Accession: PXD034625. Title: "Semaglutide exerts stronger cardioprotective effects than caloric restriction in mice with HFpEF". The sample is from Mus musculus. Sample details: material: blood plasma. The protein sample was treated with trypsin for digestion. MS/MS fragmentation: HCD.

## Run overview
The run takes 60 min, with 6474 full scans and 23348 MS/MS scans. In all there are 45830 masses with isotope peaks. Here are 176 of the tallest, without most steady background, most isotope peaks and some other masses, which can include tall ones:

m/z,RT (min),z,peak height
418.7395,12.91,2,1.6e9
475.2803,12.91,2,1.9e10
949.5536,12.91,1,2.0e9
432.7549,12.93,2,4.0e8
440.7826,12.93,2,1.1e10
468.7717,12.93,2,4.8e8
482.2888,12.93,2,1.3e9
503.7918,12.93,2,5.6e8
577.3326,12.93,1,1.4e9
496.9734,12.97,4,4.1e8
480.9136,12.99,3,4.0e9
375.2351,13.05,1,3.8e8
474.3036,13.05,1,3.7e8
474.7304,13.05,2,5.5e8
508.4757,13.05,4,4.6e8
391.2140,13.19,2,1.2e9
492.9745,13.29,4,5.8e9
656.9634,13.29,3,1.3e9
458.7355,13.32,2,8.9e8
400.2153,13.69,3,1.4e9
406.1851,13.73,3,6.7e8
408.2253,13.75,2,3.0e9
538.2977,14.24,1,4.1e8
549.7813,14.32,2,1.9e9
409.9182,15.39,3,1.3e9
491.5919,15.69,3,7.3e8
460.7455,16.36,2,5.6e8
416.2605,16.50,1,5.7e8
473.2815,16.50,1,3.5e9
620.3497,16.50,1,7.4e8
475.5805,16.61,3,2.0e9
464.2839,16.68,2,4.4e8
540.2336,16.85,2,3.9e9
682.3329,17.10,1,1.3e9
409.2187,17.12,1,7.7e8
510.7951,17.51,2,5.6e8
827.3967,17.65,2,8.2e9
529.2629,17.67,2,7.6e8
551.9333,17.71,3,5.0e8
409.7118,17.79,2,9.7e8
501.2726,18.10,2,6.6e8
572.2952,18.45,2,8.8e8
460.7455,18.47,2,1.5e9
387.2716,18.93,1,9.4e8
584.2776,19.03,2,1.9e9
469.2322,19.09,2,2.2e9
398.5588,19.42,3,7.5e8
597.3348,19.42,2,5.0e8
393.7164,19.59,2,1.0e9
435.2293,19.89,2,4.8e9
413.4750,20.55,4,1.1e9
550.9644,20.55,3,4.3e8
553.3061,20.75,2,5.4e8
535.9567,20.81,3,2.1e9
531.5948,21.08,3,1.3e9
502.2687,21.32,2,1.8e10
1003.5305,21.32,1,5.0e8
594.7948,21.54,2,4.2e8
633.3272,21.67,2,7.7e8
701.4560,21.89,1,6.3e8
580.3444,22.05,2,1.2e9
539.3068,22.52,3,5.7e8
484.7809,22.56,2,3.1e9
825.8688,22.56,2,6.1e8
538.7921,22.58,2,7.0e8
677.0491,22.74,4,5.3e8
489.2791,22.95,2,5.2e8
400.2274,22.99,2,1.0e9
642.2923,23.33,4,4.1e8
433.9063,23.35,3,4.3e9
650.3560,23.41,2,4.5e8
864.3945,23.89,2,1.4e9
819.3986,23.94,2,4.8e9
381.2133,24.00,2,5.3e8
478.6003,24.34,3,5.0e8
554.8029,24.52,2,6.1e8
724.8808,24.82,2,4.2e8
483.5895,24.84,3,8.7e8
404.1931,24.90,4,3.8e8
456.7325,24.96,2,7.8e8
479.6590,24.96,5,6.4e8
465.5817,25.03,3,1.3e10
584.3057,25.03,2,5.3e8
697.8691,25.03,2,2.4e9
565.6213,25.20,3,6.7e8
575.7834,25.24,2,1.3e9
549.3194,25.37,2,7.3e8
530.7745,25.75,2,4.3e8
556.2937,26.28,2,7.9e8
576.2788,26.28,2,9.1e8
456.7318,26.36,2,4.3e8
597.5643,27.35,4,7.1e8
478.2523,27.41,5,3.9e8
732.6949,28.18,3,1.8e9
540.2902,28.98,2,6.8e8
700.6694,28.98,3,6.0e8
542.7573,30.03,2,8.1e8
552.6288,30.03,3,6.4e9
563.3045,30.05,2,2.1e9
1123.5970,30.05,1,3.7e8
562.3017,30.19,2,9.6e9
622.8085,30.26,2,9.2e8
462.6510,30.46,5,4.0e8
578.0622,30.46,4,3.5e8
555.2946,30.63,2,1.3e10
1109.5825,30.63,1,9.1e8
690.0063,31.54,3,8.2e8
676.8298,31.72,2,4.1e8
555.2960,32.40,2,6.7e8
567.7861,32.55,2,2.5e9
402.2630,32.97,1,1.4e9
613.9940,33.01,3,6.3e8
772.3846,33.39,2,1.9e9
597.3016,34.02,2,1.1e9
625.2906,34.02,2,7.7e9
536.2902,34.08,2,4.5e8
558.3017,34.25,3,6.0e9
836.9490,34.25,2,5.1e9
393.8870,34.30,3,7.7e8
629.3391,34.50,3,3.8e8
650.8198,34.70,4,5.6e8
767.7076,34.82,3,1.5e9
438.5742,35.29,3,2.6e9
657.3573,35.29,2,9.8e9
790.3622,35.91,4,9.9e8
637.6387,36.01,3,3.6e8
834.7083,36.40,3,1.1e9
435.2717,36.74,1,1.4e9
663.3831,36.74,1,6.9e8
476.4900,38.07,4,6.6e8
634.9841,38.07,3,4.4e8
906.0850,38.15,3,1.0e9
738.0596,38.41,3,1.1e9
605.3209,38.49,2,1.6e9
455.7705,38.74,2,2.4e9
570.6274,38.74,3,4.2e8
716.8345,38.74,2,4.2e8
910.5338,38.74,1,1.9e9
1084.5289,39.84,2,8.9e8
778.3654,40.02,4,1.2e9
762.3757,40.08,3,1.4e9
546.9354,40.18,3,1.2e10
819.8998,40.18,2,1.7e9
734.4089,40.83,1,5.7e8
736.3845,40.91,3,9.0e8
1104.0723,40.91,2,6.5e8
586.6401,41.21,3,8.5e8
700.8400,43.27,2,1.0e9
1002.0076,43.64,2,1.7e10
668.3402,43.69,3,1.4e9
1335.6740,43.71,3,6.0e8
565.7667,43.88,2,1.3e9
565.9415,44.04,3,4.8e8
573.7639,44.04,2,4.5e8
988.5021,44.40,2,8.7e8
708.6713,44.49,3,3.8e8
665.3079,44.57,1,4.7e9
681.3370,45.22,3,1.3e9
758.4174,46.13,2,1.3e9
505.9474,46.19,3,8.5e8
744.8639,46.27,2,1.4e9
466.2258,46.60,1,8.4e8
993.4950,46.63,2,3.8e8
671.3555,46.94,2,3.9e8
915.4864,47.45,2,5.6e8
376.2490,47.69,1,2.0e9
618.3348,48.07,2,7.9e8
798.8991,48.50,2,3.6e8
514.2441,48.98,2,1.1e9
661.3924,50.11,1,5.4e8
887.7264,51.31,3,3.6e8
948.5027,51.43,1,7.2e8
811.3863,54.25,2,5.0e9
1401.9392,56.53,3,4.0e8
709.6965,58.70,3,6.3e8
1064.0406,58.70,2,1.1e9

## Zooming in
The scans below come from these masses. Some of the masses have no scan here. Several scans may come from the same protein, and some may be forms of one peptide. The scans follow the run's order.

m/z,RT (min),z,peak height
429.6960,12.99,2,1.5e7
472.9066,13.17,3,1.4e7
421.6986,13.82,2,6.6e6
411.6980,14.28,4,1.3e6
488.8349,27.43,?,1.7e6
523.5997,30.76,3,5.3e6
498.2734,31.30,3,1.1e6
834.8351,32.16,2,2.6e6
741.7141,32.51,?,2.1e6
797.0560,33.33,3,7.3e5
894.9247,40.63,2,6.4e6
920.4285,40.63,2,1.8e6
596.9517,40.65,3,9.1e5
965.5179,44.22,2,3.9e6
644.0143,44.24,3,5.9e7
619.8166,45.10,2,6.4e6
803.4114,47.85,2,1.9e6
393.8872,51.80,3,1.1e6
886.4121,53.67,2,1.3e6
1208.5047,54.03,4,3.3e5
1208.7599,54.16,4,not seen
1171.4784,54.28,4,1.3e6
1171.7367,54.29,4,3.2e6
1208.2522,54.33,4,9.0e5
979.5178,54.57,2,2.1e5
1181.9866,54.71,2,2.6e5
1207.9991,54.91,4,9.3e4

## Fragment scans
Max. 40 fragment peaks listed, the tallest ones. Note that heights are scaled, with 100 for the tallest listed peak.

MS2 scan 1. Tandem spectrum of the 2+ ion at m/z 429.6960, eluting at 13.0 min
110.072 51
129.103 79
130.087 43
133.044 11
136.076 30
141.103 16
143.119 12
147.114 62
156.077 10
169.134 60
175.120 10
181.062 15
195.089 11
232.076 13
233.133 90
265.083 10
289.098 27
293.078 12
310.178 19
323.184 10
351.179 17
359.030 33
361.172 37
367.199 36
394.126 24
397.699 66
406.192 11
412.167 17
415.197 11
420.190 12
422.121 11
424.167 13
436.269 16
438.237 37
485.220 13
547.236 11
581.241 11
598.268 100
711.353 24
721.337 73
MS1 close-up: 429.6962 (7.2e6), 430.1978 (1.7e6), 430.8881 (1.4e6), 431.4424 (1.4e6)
Match: M(+15.99)IC(+57.02)AGYK, probability 0.99
Source protein: Plasma kallikrein (Klkb1, P26262) (or a close relative)
Explained peaks:
110.072 51 ?
129.103 79 y(1)-H2O
130.087 43 y(1)-NH3
133.044 11 immonium C(cam)
136.076 30 immonium Y
141.103 16 ?
143.119 12 ?
147.114 62 y(1)
156.077 10 ?
169.134 60 ?
175.120 10 ?
181.062 15 ?
195.089 11 ?
232.076 13 ?
233.133 90 a(2)
265.083 10 ?
289.098 27 int. C(+57.02)AG
293.078 12 ?
310.178 19 y(2)
323.184 10 ?
351.179 17 ?
359.030 33 ?
361.172 37 ?
367.199 36 y(3)
394.126 24 ?
397.699 66 parent-CH4SO^2
406.192 11 ?
412.167 17 ?
415.197 11 ?
420.190 12 ?
422.121 11 ?
424.167 13 ?
436.269 16 ?
438.237 37 y(4)
485.220 13 b(5)-CH4SO
547.236 11 ?
581.241 11 y(5)-NH3
598.268 100 y(5)
711.353 24 y(6)
721.337 73 ?

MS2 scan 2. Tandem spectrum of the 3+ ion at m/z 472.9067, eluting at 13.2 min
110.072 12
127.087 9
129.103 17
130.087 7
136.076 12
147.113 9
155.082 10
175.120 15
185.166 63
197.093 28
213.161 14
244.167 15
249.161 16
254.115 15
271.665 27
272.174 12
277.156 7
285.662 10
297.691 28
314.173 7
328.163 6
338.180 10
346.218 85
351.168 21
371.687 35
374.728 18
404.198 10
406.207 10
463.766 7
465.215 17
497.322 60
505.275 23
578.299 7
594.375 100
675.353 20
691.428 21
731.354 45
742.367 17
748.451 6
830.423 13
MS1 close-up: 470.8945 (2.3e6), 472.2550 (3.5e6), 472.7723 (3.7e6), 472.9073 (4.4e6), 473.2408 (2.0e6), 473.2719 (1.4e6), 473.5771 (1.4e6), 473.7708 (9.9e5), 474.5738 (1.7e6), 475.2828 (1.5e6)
Match: LRYHGDPISC(+57.02)AK, probability 0.99
Source protein: Complement C1s-1 subcomponent (C1s1, Q8CG14)
Explained peaks:
110.072 12 immonium H
127.087 9 b(2)-NH3^2
129.103 17 y(1)-H2O
130.087 7 y(1)-NH3
136.076 12 immonium Y
147.113 9 y(1)
155.082 10 ?
175.120 15 ?
185.166 63 ?
197.093 28 ?
213.161 14 ?
244.167 15 ?
249.161 16 ?
254.115 15 ?
271.665 27 ?
272.174 12 ?
277.156 7 ?
285.662 10 b(4)^2
297.691 28 ?
314.173 7 b(5)^2
328.163 6 ?
338.180 10 y(6)^2
346.218 85 ?
351.168 21 ?
371.687 35 b(6)^2
374.728 18 ?
404.198 10 ?
406.207 10 ?
463.766 7 ?
465.215 17 y(4)
497.322 60 ?
505.275 23 ?
578.299 7 y(5)
594.375 100 ?
675.353 20 y(6)
691.428 21 ?
731.354 45 ?
742.367 17 b(6)
748.451 6 ?
830.423 13 ?

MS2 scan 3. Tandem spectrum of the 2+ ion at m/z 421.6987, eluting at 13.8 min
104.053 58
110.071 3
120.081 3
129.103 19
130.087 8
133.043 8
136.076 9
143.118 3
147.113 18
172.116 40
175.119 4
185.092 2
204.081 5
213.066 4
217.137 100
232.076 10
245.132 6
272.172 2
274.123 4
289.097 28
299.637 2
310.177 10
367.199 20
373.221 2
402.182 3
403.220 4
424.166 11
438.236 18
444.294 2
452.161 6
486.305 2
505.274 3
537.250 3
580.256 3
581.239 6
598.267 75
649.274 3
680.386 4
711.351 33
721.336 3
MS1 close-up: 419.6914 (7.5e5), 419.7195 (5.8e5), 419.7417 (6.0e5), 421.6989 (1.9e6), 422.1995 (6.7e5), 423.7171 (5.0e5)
Compared with scan 1, this peptide measures about 15.99 Da lighter. Recurring here: scan 1's y(1), y(2), y(3), y(4), y(5) and y(6).
Match: MIC(+57.02)AGYK, probability 0.99
Source protein: Plasma kallikrein (Klkb1, P26262) (or a close relative)
Explained peaks:
104.053 58 immonium M
110.071 3 ?
120.081 3 ?
129.103 19 y(1)-H2O
130.087 8 y(1)-NH3
133.043 8 immonium C(cam)
136.076 9 immonium Y
143.118 3 ?
147.113 18 y(1)
172.116 40 ?
175.119 4 ?
185.092 2 ?
204.081 5 int. C(+57.02)A-CO
213.066 4 ?
217.137 100 a(2)
232.076 10 int. C(+57.02)A
245.132 6 b(2)
272.172 2 ?
274.123 4 int. IC(+57.02)
289.097 28 int. C(+57.02)AG
299.637 2 y(5)^2
310.177 10 y(2)
367.199 20 y(3)
373.221 2 ?
402.182 3 int. IC(+57.02)AG
403.220 4 ?
424.166 11 ?
438.236 18 y(4)
444.294 2 ?
452.161 6 int. C(+57.02)AGY
486.305 2 ?
505.274 3 ?
537.250 3 ?
580.256 3 ?
581.239 6 y(5)-NH3
598.267 75 y(5)
649.274 3 ?
680.386 4 ?
711.351 33 y(6)
721.336 3 ?

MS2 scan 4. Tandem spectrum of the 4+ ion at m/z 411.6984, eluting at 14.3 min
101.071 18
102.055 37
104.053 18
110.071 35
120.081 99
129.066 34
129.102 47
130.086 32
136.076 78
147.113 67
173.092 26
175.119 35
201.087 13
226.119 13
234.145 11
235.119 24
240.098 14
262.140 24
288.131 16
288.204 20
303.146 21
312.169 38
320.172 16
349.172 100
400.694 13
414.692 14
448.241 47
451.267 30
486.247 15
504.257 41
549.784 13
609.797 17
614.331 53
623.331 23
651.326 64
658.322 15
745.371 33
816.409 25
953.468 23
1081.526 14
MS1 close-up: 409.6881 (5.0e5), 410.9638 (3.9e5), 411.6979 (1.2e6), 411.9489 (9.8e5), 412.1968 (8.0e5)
Match: AEQPHQHAMYYLR, probability 0.99
Source protein: Insulin-degrading enzyme (Ide, Q9JHR7)
Explained peaks:
101.071 18 immonium Q
102.055 37 immonium E
104.053 18 immonium M
110.071 35 immonium H
120.081 99 ?
129.066 34 ?
129.102 47 ?
130.086 32 ?
136.076 78 immonium Y
147.113 67 ?
173.092 26 a(2)
175.119 35 y(1)
201.087 13 b(2)
226.119 13 ?
234.145 11 ?
235.119 24 ?
240.098 14 ?
262.140 24 ?
288.131 16 ?
288.204 20 y(2)
303.146 21 ?
312.169 38 ?
320.172 16 ?
349.172 100 ?
400.694 13 ?
414.692 14 b(7)^2
448.241 47 ?
451.267 30 y(3)
486.247 15 ?
504.257 41 ?
549.784 13 ?
609.797 17 y(9)^2
614.331 53 y(4)
623.331 23 ?
651.326 64 ?
658.322 15 y(10)^2
745.371 33 y(5)
816.409 25 y(6)
953.468 23 y(7)
1081.526 14 y(8)

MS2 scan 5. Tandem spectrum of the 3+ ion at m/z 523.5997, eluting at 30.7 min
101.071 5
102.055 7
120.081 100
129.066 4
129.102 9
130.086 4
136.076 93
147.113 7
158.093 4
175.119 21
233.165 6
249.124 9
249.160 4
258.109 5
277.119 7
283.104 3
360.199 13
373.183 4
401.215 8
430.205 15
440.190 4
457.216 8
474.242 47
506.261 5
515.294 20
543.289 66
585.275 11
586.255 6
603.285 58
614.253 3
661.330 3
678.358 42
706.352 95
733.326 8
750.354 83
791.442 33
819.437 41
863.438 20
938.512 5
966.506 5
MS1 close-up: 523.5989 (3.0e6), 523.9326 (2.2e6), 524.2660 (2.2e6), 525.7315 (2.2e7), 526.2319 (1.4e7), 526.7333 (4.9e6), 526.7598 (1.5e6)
Match: RSEGLYLFENGQR, probability 0.99
Source protein: C-type lectin domain family 11 member A (Clec11a, O88200)
Explained peaks:
101.071 5 immonium Q
102.055 7 immonium E
120.081 100 immonium F
129.066 4 ?
129.102 9 ?
130.086 4 ?
136.076 93 immonium Y
147.113 7 ?
158.093 4 y(1)-NH3
175.119 21 y(1)
233.165 6 ?
249.124 9 int. FE-CO
249.160 4 ?
258.109 5 ?
277.119 7 int. FE
283.104 3 ?
360.199 13 y(3)
373.183 4 b(3)
401.215 8 b(7)-H2O^2
430.205 15 b(4)
440.190 4 ?
457.216 8 y(4)-NH3
474.242 47 y(4)
506.261 5 ?
515.294 20 a(5)
543.289 66 b(5)
585.275 11 y(5)-H2O
586.255 6 y(5)-NH3
603.285 58 y(5)
614.253 3 ?
661.330 3 ?
678.358 42 a(6)
706.352 95 b(6)
733.326 8 y(6)-NH3
750.354 83 y(6)
791.442 33 a(7)
819.437 41 b(7)
863.438 20 y(7)
938.512 5 a(8)
966.506 5 b(8)

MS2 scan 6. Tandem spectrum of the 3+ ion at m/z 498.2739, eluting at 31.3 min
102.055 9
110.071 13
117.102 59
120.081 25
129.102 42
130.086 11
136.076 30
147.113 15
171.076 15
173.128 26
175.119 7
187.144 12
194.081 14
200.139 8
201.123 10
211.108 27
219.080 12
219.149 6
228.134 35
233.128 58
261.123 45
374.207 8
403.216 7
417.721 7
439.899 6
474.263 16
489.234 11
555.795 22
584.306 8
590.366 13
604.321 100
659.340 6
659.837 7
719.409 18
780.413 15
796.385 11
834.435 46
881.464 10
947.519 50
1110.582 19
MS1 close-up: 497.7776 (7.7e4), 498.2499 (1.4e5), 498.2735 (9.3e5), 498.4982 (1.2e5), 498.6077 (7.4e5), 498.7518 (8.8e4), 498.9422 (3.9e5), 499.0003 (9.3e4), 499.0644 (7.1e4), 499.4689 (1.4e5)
Match: not identified

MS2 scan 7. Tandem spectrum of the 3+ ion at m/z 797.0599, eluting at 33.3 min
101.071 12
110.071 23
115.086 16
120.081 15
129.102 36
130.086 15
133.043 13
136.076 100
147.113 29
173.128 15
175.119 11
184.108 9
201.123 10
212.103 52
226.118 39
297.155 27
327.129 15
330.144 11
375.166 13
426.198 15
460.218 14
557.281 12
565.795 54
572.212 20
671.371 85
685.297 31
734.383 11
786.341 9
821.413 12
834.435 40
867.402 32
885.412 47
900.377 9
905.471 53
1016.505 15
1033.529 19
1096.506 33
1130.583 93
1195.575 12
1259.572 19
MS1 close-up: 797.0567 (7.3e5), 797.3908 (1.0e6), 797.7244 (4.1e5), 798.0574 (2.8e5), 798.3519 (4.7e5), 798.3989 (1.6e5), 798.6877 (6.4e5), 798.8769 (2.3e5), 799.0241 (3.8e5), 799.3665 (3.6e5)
Match: TM(+15.99)HGEILSPNYPQAYPNDVVK, probability 0.80; alternatively TMH(+15.99)GEILSPNYPQAYPNDVVK, probability 0.10
Source protein: Complement C1s-1 subcomponent (C1s1, Q8CG14) (or a close relative)
Explained peaks for the first candidate:
101.071 12 immonium Q
110.071 23 immonium H
115.086 16 ?
120.081 15 ?
129.102 36 y(1)-H2O
130.086 15 y(1)-NH3
133.043 13 ?
136.076 100 immonium Y
147.113 29 y(1)
173.128 15 y(3)^2
175.119 11 ?
184.108 9 int. PN-CO
201.123 10 int. LS
212.103 52 int. PN
226.118 39 int. PQ
297.155 27 int. PQA
327.129 15 int. PND
330.144 11 ?
375.166 13 int. PNY
426.198 15 int. PNDV
460.218 14 int. YPQA
557.281 12 y(10)-NH3^2
565.795 54 y(10)^2
572.212 20 b(5)
671.371 85 y(6)
685.297 31 b(6)
734.383 11 b(7)-CH4SO
786.341 9 ?
821.413 12 b(8)-CH4SO
834.435 40 y(7)
867.402 32 b(8)-H2O
885.412 47 b(8)
900.377 9 ?
905.471 53 y(8)
1016.505 15 y(9)-NH3
1033.529 19 y(9)
1096.506 33 b(10)
1130.583 93 y(10)
1195.575 12 b(11)-CH4SO
1259.572 19 b(11)

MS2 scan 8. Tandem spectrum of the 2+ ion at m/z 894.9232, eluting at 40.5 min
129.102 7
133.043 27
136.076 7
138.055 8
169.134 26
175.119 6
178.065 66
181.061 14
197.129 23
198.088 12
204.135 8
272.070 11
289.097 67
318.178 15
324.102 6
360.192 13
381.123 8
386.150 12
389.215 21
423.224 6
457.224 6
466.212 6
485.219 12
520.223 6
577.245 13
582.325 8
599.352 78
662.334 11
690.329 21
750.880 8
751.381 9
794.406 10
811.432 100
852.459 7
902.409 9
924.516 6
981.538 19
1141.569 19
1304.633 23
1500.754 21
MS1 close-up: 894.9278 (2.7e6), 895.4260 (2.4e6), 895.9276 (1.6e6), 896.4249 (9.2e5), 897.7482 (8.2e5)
Match: C(+57.02)QPVYC(+57.02)GIPDPIANGK, probability 0.99
Source protein: Complement C1s-1 subcomponent (C1s1, Q8CG14) (or a close relative)
Explained peaks:
129.102 7 y(1)-H2O
133.043 27 a(1)
136.076 7 immonium Y
138.055 8 ?
169.134 26 int. PV-CO
175.119 6 ?
178.065 66 ?
181.061 14 ?
197.129 23 int. PV
198.088 12 ?
204.135 8 y(2)
272.070 11 b(2)-NH3
289.097 67 b(2)
318.178 15 y(3)
324.102 6 int. YC(+57.02)
360.192 13 int. PVY
381.123 8 int. YC(+57.02)G
386.150 12 b(3)
389.215 21 y(4)
423.224 6 int. IPDP
457.224 6 a(4)
466.212 6 ?
485.219 12 b(4)
520.223 6 int. PVYC(+57.02)
577.245 13 int. PVYC(+57.02)G
582.325 8 y(6)-NH3
599.352 78 y(6)
662.334 11 ?
690.329 21 int. PVYC(+57.02)GI
750.880 8 y(14)^2
751.381 9 y(14)^2+i
794.406 10 y(8)-NH3
811.432 100 y(8)
852.459 7 ?
902.409 9 ?
924.516 6 y(9)
981.538 19 y(10)
1141.569 19 y(11)
1304.633 23 y(12)
1500.754 21 y(14)

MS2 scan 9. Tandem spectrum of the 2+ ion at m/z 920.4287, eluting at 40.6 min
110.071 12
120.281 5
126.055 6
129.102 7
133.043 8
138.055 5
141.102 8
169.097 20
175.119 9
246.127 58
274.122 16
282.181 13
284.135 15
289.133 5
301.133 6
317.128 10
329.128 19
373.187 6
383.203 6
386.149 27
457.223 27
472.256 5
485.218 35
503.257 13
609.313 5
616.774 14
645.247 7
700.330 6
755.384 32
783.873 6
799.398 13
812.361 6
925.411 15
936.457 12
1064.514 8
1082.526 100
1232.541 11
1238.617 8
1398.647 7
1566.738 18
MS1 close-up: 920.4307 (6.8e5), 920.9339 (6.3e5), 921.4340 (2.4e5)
Match: C(+57.02)IPAC(+57.02)GVPTEPFQVHQ, probability 0.90
Source protein: Complement C1s-1 subcomponent (C1s1, Q8CG14)
Explained peaks:
110.071 12 immonium H
120.281 5 ?
126.055 6 ?
129.102 7 ?
133.043 8 a(1)
138.055 5 ?
141.102 8 int. PA-CO
169.097 20 int. PA
175.119 9 ?
246.127 58 a(2)
274.122 16 b(2)
282.181 13 int. IPA
284.135 15 y(2)
289.133 5 ?
301.133 6 ?
317.128 10 int. C(+57.02)GV
329.128 19 int. PAC(+57.02)
373.187 6 int. PFQ
383.203 6 y(3)
386.149 27 int. PAC(+57.02)G
457.223 27 ?
472.256 5 int. PFQV
485.218 35 int. PAC(+57.02)GV
503.257 13 ?
609.313 5 int. PFQVH
616.774 14 ?
645.247 7 ?
700.330 6 int. PTEPFQ
755.384 32 y(6)
783.873 6 y(14)^2
799.398 13 ?
812.361 6 ?
925.411 15 ?
936.457 12 ?
1064.514 8 y(9)-H2O
1082.526 100 y(9)
1232.541 11 ?
1238.617 8 y(11)
1398.647 7 y(12)
1566.738 18 y(14)

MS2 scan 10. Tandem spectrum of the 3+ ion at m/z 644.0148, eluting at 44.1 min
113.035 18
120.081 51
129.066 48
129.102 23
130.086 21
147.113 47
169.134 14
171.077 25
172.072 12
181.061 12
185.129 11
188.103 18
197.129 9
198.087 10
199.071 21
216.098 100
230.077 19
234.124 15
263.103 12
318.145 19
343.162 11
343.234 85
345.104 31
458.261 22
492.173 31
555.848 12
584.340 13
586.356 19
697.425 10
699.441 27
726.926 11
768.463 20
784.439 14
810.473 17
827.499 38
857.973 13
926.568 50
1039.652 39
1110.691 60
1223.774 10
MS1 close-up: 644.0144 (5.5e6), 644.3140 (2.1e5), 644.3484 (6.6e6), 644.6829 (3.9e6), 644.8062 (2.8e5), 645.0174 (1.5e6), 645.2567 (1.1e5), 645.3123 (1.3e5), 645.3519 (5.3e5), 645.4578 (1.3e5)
Match: TNFDNDIALVQLKDPVK, probability 0.99
Source protein: Complement C1s-1 subcomponent (C1s1, Q8CG14) (or a close relative)
Explained peaks:
113.035 18 ?
120.081 51 immonium F
129.066 48 ?
129.102 23 y(1)-H2O
130.086 21 y(1)-NH3
147.113 47 y(1)
169.134 14 int. PV-CO
171.077 25 ?
172.072 12 ?
181.061 12 ?
185.129 11 int. IA
188.103 18 a(2)
197.129 9 int. PV
198.087 10 b(2)-H2O
199.071 21 b(2)-NH3
216.098 100 b(2)
230.077 19 int. DN
234.124 15 ?
263.103 12 int. FD
318.145 19 ?
343.162 11 int. NDI
343.234 85 y(3)
345.104 31 int. DND
458.261 22 y(4)
492.173 31 int. FDND
555.848 12 y(10)^2
584.340 13 ?
586.356 19 y(5)
697.425 10 ?
699.441 27 y(6)
726.926 11 y(13)^2
768.463 20 ?
784.439 14 y(14)^2
810.473 17 y(7)-NH3
827.499 38 y(7)
857.973 13 y(15)^2
926.568 50 y(8)
1039.652 39 y(9)
1110.691 60 y(10)
1223.774 10 y(11)

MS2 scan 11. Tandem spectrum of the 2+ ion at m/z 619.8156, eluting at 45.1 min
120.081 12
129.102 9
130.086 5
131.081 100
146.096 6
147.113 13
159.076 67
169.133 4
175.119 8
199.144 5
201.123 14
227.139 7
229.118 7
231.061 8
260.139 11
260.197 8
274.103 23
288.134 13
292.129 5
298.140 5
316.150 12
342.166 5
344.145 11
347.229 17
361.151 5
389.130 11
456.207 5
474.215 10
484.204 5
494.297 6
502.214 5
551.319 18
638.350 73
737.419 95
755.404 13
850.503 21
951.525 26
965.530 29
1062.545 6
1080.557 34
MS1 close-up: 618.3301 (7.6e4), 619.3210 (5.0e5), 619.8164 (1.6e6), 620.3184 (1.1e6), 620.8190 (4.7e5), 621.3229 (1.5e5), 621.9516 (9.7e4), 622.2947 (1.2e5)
Match: SADN(+0.98)LVSGFSLK, probability 0.99
Source protein: Plasma kallikrein (Klkb1, P26262)
Explained peaks:
120.081 12 immonium F
129.102 9 y(1)-H2O
130.086 5 y(1)-NH3
131.081 100 a(2)
146.096 6 ?
147.113 13 y(1)
159.076 67 b(2)
169.133 4 ?
175.119 8 ?
199.144 5 ?
201.123 14 int. SL
227.139 7 ?
229.118 7 int. N(+0.98)L
231.061 8 int. DN(+0.98)
260.139 11 ?
260.197 8 y(2)
274.103 23 b(3)
288.134 13 ?
292.129 5 int. SGF
298.140 5 ?
316.150 12 ?
342.166 5 ?
344.145 11 int. DN(+0.98)L
347.229 17 y(3)
361.151 5 ?
389.130 11 b(4)
456.207 5 ?
474.215 10 a(5)
484.204 5 b(5)-H2O
494.297 6 y(4)
502.214 5 b(5)
551.319 18 y(5)
638.350 73 y(6)
737.419 95 y(7)
755.404 13 ?
850.503 21 y(8)
951.525 26 ?
965.530 29 y(9)
1062.545 6 y(10)-H2O
1080.557 34 y(10)

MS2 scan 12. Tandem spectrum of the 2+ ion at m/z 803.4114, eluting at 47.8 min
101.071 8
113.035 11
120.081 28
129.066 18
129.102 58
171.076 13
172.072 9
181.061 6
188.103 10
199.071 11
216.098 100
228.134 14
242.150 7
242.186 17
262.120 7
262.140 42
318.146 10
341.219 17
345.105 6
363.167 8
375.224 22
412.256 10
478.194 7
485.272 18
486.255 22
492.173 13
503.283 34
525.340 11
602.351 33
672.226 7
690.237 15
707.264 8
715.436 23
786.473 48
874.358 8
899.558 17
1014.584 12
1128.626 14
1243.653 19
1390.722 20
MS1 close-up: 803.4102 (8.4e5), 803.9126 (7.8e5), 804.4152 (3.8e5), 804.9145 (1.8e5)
Compared with scan 10, the neutral mass is about 324.21 Da lighter. Recurring here: scan 10's b(2). Shifted by that mass: scan 10's y(5) to 262.14 (y(2) here), y(6) to 375.22 (y(3) here), y(7) to 503.28 (y(4) here), y(8) to 602.35 (y(5) here), y(9) to 715.44 (y(6) here).
Match: TNFDNDIALVQLKD, probability 0.99
Source protein: Complement C1s-1 subcomponent (C1s1, Q8CG14) (or a close relative)
Explained peaks:
101.071 8 immonium Q
113.035 11 ?
120.081 28 immonium F
129.066 18 ?
129.102 58 ?
171.076 13 ?
172.072 9 ?
181.061 6 ?
188.103 10 a(2)
199.071 11 b(2)-NH3
216.098 100 b(2)
228.134 14 int. VQ
242.150 7 int. QL
242.186 17 int. LK
262.120 7 int. NF
262.140 42 y(2)
318.146 10 ?
341.219 17 int. LVQ
345.105 6 int. DND
363.167 8 b(3)
375.224 22 y(3)
412.256 10 int. ALVQ
478.194 7 b(4)
485.272 18 y(4)-H2O
486.255 22 y(4)-NH3
492.173 13 int. FDND
503.283 34 y(4)
525.340 11 ?
602.351 33 y(5)
672.226 7 ?
690.237 15 b(6)-NH3
707.264 8 b(6)
715.436 23 y(6)
786.473 48 y(7)
874.358 8 b(8)-NH3
899.558 17 y(8)
1014.584 12 y(9)
1128.626 14 y(10)
1243.653 19 y(11)
1390.722 20 y(12)

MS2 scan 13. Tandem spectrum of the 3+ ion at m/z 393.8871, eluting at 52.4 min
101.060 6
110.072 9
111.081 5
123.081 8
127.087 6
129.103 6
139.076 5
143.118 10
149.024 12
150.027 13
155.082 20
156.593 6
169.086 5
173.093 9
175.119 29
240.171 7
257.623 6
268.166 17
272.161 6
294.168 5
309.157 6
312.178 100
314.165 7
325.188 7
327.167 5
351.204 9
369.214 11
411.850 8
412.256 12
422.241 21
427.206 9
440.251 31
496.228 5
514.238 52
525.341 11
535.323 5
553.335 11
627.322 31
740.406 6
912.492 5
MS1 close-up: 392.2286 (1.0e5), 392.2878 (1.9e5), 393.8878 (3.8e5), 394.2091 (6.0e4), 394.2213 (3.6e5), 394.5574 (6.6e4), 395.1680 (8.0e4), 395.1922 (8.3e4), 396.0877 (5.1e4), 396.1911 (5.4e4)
Match: none found

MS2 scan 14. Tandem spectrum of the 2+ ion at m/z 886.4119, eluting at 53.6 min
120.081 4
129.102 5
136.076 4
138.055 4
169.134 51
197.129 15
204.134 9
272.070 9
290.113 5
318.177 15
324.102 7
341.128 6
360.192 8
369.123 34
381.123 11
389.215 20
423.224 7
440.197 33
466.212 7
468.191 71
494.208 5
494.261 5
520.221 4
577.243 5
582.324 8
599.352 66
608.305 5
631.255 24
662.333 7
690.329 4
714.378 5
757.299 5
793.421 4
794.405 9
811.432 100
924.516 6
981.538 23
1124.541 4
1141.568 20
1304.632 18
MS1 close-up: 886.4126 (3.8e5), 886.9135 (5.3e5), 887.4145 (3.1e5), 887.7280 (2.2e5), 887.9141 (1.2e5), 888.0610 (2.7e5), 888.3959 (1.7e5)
Compared with scan 8, this peptide measures about 17.02 Da lighter. The peaks in common include scan 8's y(3), y(4), y(6), y(8), y(9), y(10), y(11) and y(12). Moved by the same mass: scan 8's b(2) to 272.07, b(3) to 369.12, b(4) to 468.19.
Match: C(+57.02)Q(-17.03)PVYC(+57.02)GIPDPIANGK, probability 0.75
Source protein: Complement C1s-1 subcomponent (C1s1, Q8CG14) (or a close relative), if the peptide is right
Explained peaks:
120.081 4 ?
129.102 5 y(1)-H2O
136.076 4 immonium Y
138.055 4 ?
169.134 51 int. PV-CO
197.129 15 int. PV
204.134 9 y(2)
272.070 9 b(2)
290.113 5 ?
318.177 15 y(3)
324.102 7 int. YC(+57.02)
341.128 6 a(3)
360.192 8 int. PVY
369.123 34 b(3)
381.123 11 int. YC(+57.02)G
389.215 20 y(4)
423.224 7 int. IPDP
440.197 33 a(4)
466.212 7 ?
468.191 71 b(4)
494.208 5 int. YC(+57.02)GI
494.261 5 int. PDPIA
520.221 4 int. PVYC(+57.02)
577.243 5 int. PVYC(+57.02)G
582.324 8 y(6)-NH3
599.352 66 y(6)
608.305 5 int. PDPIAN
631.255 24 b(5)
662.333 7 ?
690.329 4 int. PVYC(+57.02)GI
714.378 5 y(7)
757.299 5 ?
793.421 4 y(8)-H2O
794.405 9 y(8)-NH3
811.432 100 y(8)
924.516 6 y(9)
981.538 23 y(10)
1124.541 4 y(11)-NH3
1141.568 20 y(11)
1304.632 18 y(12)

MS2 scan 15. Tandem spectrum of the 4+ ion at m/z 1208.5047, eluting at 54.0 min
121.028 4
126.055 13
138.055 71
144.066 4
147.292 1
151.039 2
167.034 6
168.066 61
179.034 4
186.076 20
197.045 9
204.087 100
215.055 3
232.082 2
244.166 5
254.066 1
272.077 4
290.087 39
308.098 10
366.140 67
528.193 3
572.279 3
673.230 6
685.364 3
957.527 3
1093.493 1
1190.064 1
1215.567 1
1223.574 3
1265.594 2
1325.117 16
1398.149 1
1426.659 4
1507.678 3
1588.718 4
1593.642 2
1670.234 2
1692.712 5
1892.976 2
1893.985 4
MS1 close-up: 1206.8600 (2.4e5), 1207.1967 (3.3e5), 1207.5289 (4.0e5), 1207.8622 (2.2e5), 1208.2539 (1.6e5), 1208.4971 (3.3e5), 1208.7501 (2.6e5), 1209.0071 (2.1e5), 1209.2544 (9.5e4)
Match: unidentified

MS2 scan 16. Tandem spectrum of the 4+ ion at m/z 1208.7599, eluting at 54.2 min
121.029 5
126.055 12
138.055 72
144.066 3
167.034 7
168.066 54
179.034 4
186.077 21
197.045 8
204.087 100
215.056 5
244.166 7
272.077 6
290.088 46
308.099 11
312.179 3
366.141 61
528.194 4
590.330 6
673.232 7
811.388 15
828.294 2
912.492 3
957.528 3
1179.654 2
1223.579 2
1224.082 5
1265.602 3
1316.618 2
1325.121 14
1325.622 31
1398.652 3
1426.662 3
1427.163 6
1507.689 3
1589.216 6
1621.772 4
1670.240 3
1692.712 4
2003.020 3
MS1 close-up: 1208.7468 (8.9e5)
Match: unknown

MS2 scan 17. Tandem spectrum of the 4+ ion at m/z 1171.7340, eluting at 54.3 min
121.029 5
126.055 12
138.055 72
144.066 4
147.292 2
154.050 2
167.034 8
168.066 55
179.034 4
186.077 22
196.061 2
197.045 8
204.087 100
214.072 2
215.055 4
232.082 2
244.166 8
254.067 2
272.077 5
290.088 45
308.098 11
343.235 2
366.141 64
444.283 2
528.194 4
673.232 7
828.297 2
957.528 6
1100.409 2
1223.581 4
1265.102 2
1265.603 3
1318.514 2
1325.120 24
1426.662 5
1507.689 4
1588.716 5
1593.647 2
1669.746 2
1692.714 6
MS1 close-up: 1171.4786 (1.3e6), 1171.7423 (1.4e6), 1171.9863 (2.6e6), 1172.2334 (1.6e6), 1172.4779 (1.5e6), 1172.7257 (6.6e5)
Match: GVDSC(+57.02)HGDSGGAFAFQVPN(+2236.76)VTVPK isolated at M+1, probability 0.90
Source protein: Complement C1s-1 subcomponent (C1s1, Q8CG14)
Explained peaks:
121.029 5 ?
126.055 12 ?
138.055 72 oxonium HexNAc fragment
144.066 4 oxonium HexNAc fragment
147.292 2 ?
154.050 2 ?
167.034 8 ?
168.066 55 oxonium HexNAc-2H2O
179.034 4 ?
186.077 22 oxonium HexNAc-H2O
196.061 2 ?
197.045 8 ?
204.087 100 oxonium HexNAc
214.072 2 ?
215.055 4 ?
232.082 2 ?
244.166 8 y(2)
254.067 2 ?
272.077 5 ?
290.088 45 oxonium NeuGc-H2O
308.098 11 oxonium NeuGc
343.235 2 y(3)
366.141 64 oxonium HexHexNAc
444.283 2 y(4)
528.194 4 oxonium Hex2HexNAc
673.232 7 ?
828.297 2 b(8)
957.528 6 ?
1100.409 2 b(12)
1223.581 4 Y0^2
1265.102 2 ?
1265.603 3 ?
1318.514 2 b(14)
1325.120 24 Y1^2
1426.662 5 Y2^2
1507.689 4 Y3^2
1588.716 5 Y4^2
1593.647 2 b(16)
1669.746 2 Y5^2
1692.714 6 b(17)

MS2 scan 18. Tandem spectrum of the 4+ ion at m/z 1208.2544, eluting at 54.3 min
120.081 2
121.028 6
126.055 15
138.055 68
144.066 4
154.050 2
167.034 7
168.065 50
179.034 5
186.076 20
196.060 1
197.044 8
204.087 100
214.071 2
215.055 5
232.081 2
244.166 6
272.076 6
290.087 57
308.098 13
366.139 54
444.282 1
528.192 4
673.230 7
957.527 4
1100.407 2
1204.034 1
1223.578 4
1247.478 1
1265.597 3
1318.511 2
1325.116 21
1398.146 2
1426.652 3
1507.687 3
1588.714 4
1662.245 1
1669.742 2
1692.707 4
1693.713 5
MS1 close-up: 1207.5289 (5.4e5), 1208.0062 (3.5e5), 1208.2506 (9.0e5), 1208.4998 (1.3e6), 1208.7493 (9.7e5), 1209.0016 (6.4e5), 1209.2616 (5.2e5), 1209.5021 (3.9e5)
Match: GVDSC(+57.02)HGDSGGAFAFQVPN(+2382.82)VTVPK isolated at M+1, probability 0.90
Source protein: Complement C1s-1 subcomponent (C1s1, Q8CG14)
Explained peaks:
120.081 2 immonium F
121.028 6 ?
126.055 15 ?
138.055 68 oxonium HexNAc fragment
144.066 4 oxonium HexNAc fragment
154.050 2 ?
167.034 7 ?
168.065 50 oxonium HexNAc-2H2O
179.034 5 ?
186.076 20 oxonium HexNAc-H2O
196.060 1 ?
197.044 8 ?
204.087 100 oxonium HexNAc
214.071 2 ?
215.055 5 ?
232.081 2 ?
244.166 6 y(2)
272.076 6 ?
290.087 57 oxonium NeuGc-H2O
308.098 13 oxonium NeuGc
366.139 54 oxonium HexHexNAc
444.282 1 y(4)
528.192 4 oxonium Hex2HexNAc
673.230 7 ?
957.527 4 ?
1100.407 2 b(12)
1204.034 1 ?
1223.578 4 Y0^2
1247.478 1 b(13)
1265.597 3 ?
1318.511 2 b(14)
1325.116 21 Y1^2
1398.146 2 Y1+Fuc^2
1426.652 3 Y2^2
1507.687 3 Y3^2
1588.714 4 Y4^2
1662.245 1 ?
1669.742 2 Y5^2
1692.707 4 b(17)
1693.713 5 b(17)+i

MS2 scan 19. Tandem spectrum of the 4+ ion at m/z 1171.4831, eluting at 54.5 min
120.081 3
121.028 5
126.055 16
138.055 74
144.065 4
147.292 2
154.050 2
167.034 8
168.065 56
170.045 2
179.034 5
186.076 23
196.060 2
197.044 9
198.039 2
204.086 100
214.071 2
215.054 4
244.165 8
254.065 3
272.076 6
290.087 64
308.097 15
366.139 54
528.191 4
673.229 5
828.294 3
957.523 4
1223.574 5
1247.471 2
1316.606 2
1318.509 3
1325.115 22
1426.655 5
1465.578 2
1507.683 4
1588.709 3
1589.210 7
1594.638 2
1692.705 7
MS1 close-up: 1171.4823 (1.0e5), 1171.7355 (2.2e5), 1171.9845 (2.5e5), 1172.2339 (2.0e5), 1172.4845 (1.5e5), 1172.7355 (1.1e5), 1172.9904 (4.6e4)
Match: GVDSC(+57.02)HGDSGGAFAFQVPN(+2236.76)VTVPK, probability 0.90
Source protein: Complement C1s-1 subcomponent (C1s1, Q8CG14)
Explained peaks:
120.081 3 immonium F
121.028 5 ?
126.055 16 ?
138.055 74 oxonium HexNAc fragment
144.065 4 oxonium HexNAc fragment
147.292 2 ?
154.050 2 ?
167.034 8 ?
168.065 56 oxonium HexNAc-2H2O
170.045 2 ?
179.034 5 ?
186.076 23 oxonium HexNAc-H2O
196.060 2 ?
197.044 9 ?
198.039 2 ?
204.086 100 oxonium HexNAc
214.071 2 ?
215.054 4 ?
244.165 8 y(2)
254.065 3 ?
272.076 6 ?
290.087 64 oxonium NeuGc-H2O
308.097 15 oxonium NeuGc
366.139 54 oxonium HexHexNAc
528.191 4 oxonium Hex2HexNAc
673.229 5 ?
828.294 3 b(8)
957.523 4 ?
1223.574 5 Y0^2
1247.471 2 b(13)
1316.606 2 ?
1318.509 3 b(14)
1325.115 22 Y1^2
1426.655 5 Y2^2
1465.578 2 b(15)
1507.683 4 Y3^2
1588.709 3 Y4^2
1589.210 7 Y4^2+i
1594.638 2 ?
1692.705 7 b(17)

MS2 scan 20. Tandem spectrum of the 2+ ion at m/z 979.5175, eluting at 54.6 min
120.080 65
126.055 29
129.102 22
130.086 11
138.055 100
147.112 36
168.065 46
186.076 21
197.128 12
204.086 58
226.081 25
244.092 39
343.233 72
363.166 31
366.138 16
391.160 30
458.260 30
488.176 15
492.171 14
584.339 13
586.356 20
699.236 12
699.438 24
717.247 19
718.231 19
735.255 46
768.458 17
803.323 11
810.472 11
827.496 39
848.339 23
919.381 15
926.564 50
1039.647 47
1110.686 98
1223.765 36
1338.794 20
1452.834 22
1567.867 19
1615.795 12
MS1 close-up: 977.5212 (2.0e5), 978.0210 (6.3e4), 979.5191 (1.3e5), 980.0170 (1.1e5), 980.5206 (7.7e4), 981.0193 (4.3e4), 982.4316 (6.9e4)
Match: T(+27.99)NFDNDIALVQLKDPVK, probability 0.50; alternatively (+27.99)-TNFDNDIALVQLKDPVK, probability 0.35
Source protein: Complement C1s-1 subcomponent (C1s1, Q8CG14) (or a close relative)
Explained peaks for the first candidate:
120.080 65 immonium F
126.055 29 ?
129.102 22 y(1)-H2O
130.086 11 y(1)-NH3
138.055 100 ?
147.112 36 y(1)
168.065 46 ?
186.076 21 ?
197.128 12 int. PV
204.086 58 ?
226.081 25 b(2)-H2O
244.092 39 b(2)
343.233 72 y(3)
363.166 31 a(3)
366.138 16 ?
391.160 30 b(3)
458.260 30 y(4)
488.176 15 b(4)-H2O
492.171 14 int. FDND
584.339 13 ?
586.356 20 y(5)
699.236 12 ?
699.438 24 y(6)
717.247 19 b(6)-H2O
718.231 19 b(6)-NH3
735.255 46 b(6)
768.458 17 ?
803.323 11 ?
810.472 11 y(7)-NH3
827.496 39 y(7)
848.339 23 b(7)
919.381 15 b(8)
926.564 50 y(8)
1039.647 47 y(9)
1110.686 98 y(10)
1223.765 36 y(11)
1338.794 20 y(12)
1452.834 22 y(13)
1567.867 19 y(14)
1615.795 12 b(14)

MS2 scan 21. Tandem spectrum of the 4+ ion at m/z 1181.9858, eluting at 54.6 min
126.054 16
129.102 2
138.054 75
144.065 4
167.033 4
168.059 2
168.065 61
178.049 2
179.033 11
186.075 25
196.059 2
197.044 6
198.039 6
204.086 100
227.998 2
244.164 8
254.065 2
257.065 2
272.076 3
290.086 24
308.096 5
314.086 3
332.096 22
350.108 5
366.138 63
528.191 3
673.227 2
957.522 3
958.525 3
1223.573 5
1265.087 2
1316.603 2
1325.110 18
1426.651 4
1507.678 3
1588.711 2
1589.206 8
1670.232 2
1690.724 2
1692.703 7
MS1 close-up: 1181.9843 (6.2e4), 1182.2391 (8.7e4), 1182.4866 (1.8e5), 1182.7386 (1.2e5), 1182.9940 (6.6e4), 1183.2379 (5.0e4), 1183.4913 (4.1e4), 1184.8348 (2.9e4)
Match: none found

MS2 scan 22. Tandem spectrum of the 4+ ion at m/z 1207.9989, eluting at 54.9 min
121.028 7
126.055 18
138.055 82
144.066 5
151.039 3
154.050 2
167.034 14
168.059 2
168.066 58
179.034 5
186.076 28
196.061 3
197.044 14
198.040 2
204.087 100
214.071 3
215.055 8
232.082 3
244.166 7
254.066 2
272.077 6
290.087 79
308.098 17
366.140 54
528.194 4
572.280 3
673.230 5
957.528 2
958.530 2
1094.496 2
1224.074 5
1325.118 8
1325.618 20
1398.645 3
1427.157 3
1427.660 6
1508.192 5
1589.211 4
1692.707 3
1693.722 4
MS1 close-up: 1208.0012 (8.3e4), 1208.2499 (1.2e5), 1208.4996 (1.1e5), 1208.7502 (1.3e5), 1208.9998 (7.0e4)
Match: not identified

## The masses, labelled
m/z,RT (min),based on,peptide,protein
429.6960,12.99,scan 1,M(+15.99)IC(+57.02)AGYK,Klkb1 (or a close relative)
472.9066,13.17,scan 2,LRYHGDPISC(+57.02)AK,C1s1
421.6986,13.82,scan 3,MIC(+57.02)AGYK,Klkb1 (or a close relative)
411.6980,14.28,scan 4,AEQPHQHAMYYLR,Ide
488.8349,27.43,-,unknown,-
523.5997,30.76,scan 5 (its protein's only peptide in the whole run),RSEGLYLFENGQR,Clec11a (rests on one peptide)
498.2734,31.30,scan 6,unknown,-
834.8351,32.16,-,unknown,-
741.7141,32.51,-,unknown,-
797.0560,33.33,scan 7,TM(+15.99)HGEILSPNYPQAYPNDVVK (site uncertain),C1s1 (or a close relative)
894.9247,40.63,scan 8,C(+57.02)QPVYC(+57.02)GIPDPIANGK,C1s1 (or a close relative)
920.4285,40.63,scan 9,C(+57.02)IPAC(+57.02)GVPTEPFQVHQ,C1s1
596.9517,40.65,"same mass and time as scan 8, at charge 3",C(+57.02)QPVYC(+57.02)GIPDPIANGK,C1s1 (or a close relative)
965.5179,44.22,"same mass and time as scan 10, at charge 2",TNFDNDIALVQLKDPVK,C1s1 (or a close relative)
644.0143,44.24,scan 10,TNFDNDIALVQLKDPVK,C1s1 (or a close relative)
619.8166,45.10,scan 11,SADN(+0.98)LVSGFSLK,Klkb1
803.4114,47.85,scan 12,TNFDNDIALVQLKD,C1s1 (or a close relative)
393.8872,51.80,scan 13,unknown,-
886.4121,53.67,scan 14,C(+57.02)Q(-17.03)PVYC(+57.02)GIPDPIANGK (uncertain),"C1s1 (or a close relative), if the peptide is right"
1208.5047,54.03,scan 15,unknown,-
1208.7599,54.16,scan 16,unknown,-
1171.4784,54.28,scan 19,GVDSC(+57.02)HGDSGGAFAFQVPN(+2236.76)VTVPK,C1s1
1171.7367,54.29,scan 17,GVDSC(+57.02)HGDSGGAFAFQVPN(+2236.76)VTVPK isolated at M+1,C1s1
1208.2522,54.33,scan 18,GVDSC(+57.02)HGDSGGAFAFQVPN(+2382.82)VTVPK isolated at M+1,C1s1
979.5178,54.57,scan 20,T(+27.99)NFDNDIALVQLKDPVK (site uncertain),C1s1 (or a close relative)
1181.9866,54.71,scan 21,unknown,-
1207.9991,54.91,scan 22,unknown,-

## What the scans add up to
- Scans 1, 3 and 11: 2 peptides of Plasma kallikrein (Klkb1, P26262). These scans cover residues 181-192 and 561-567 of its 638 residues. 1 of the peptides could also come from a close relative.
- Scans 2, 7, 8, 9, 10, 12, 17, 18, 19 and 20: 7 peptides of Complement C1s-1 subcomponent (C1s1, Q8CG14). These scans cover residues 18-38, 285-296, 354-369, 421-436, 524-540 and 623-646 of its 688 residues. 4 of the peptides could also come from a close relative. Scan 14 may belong here too.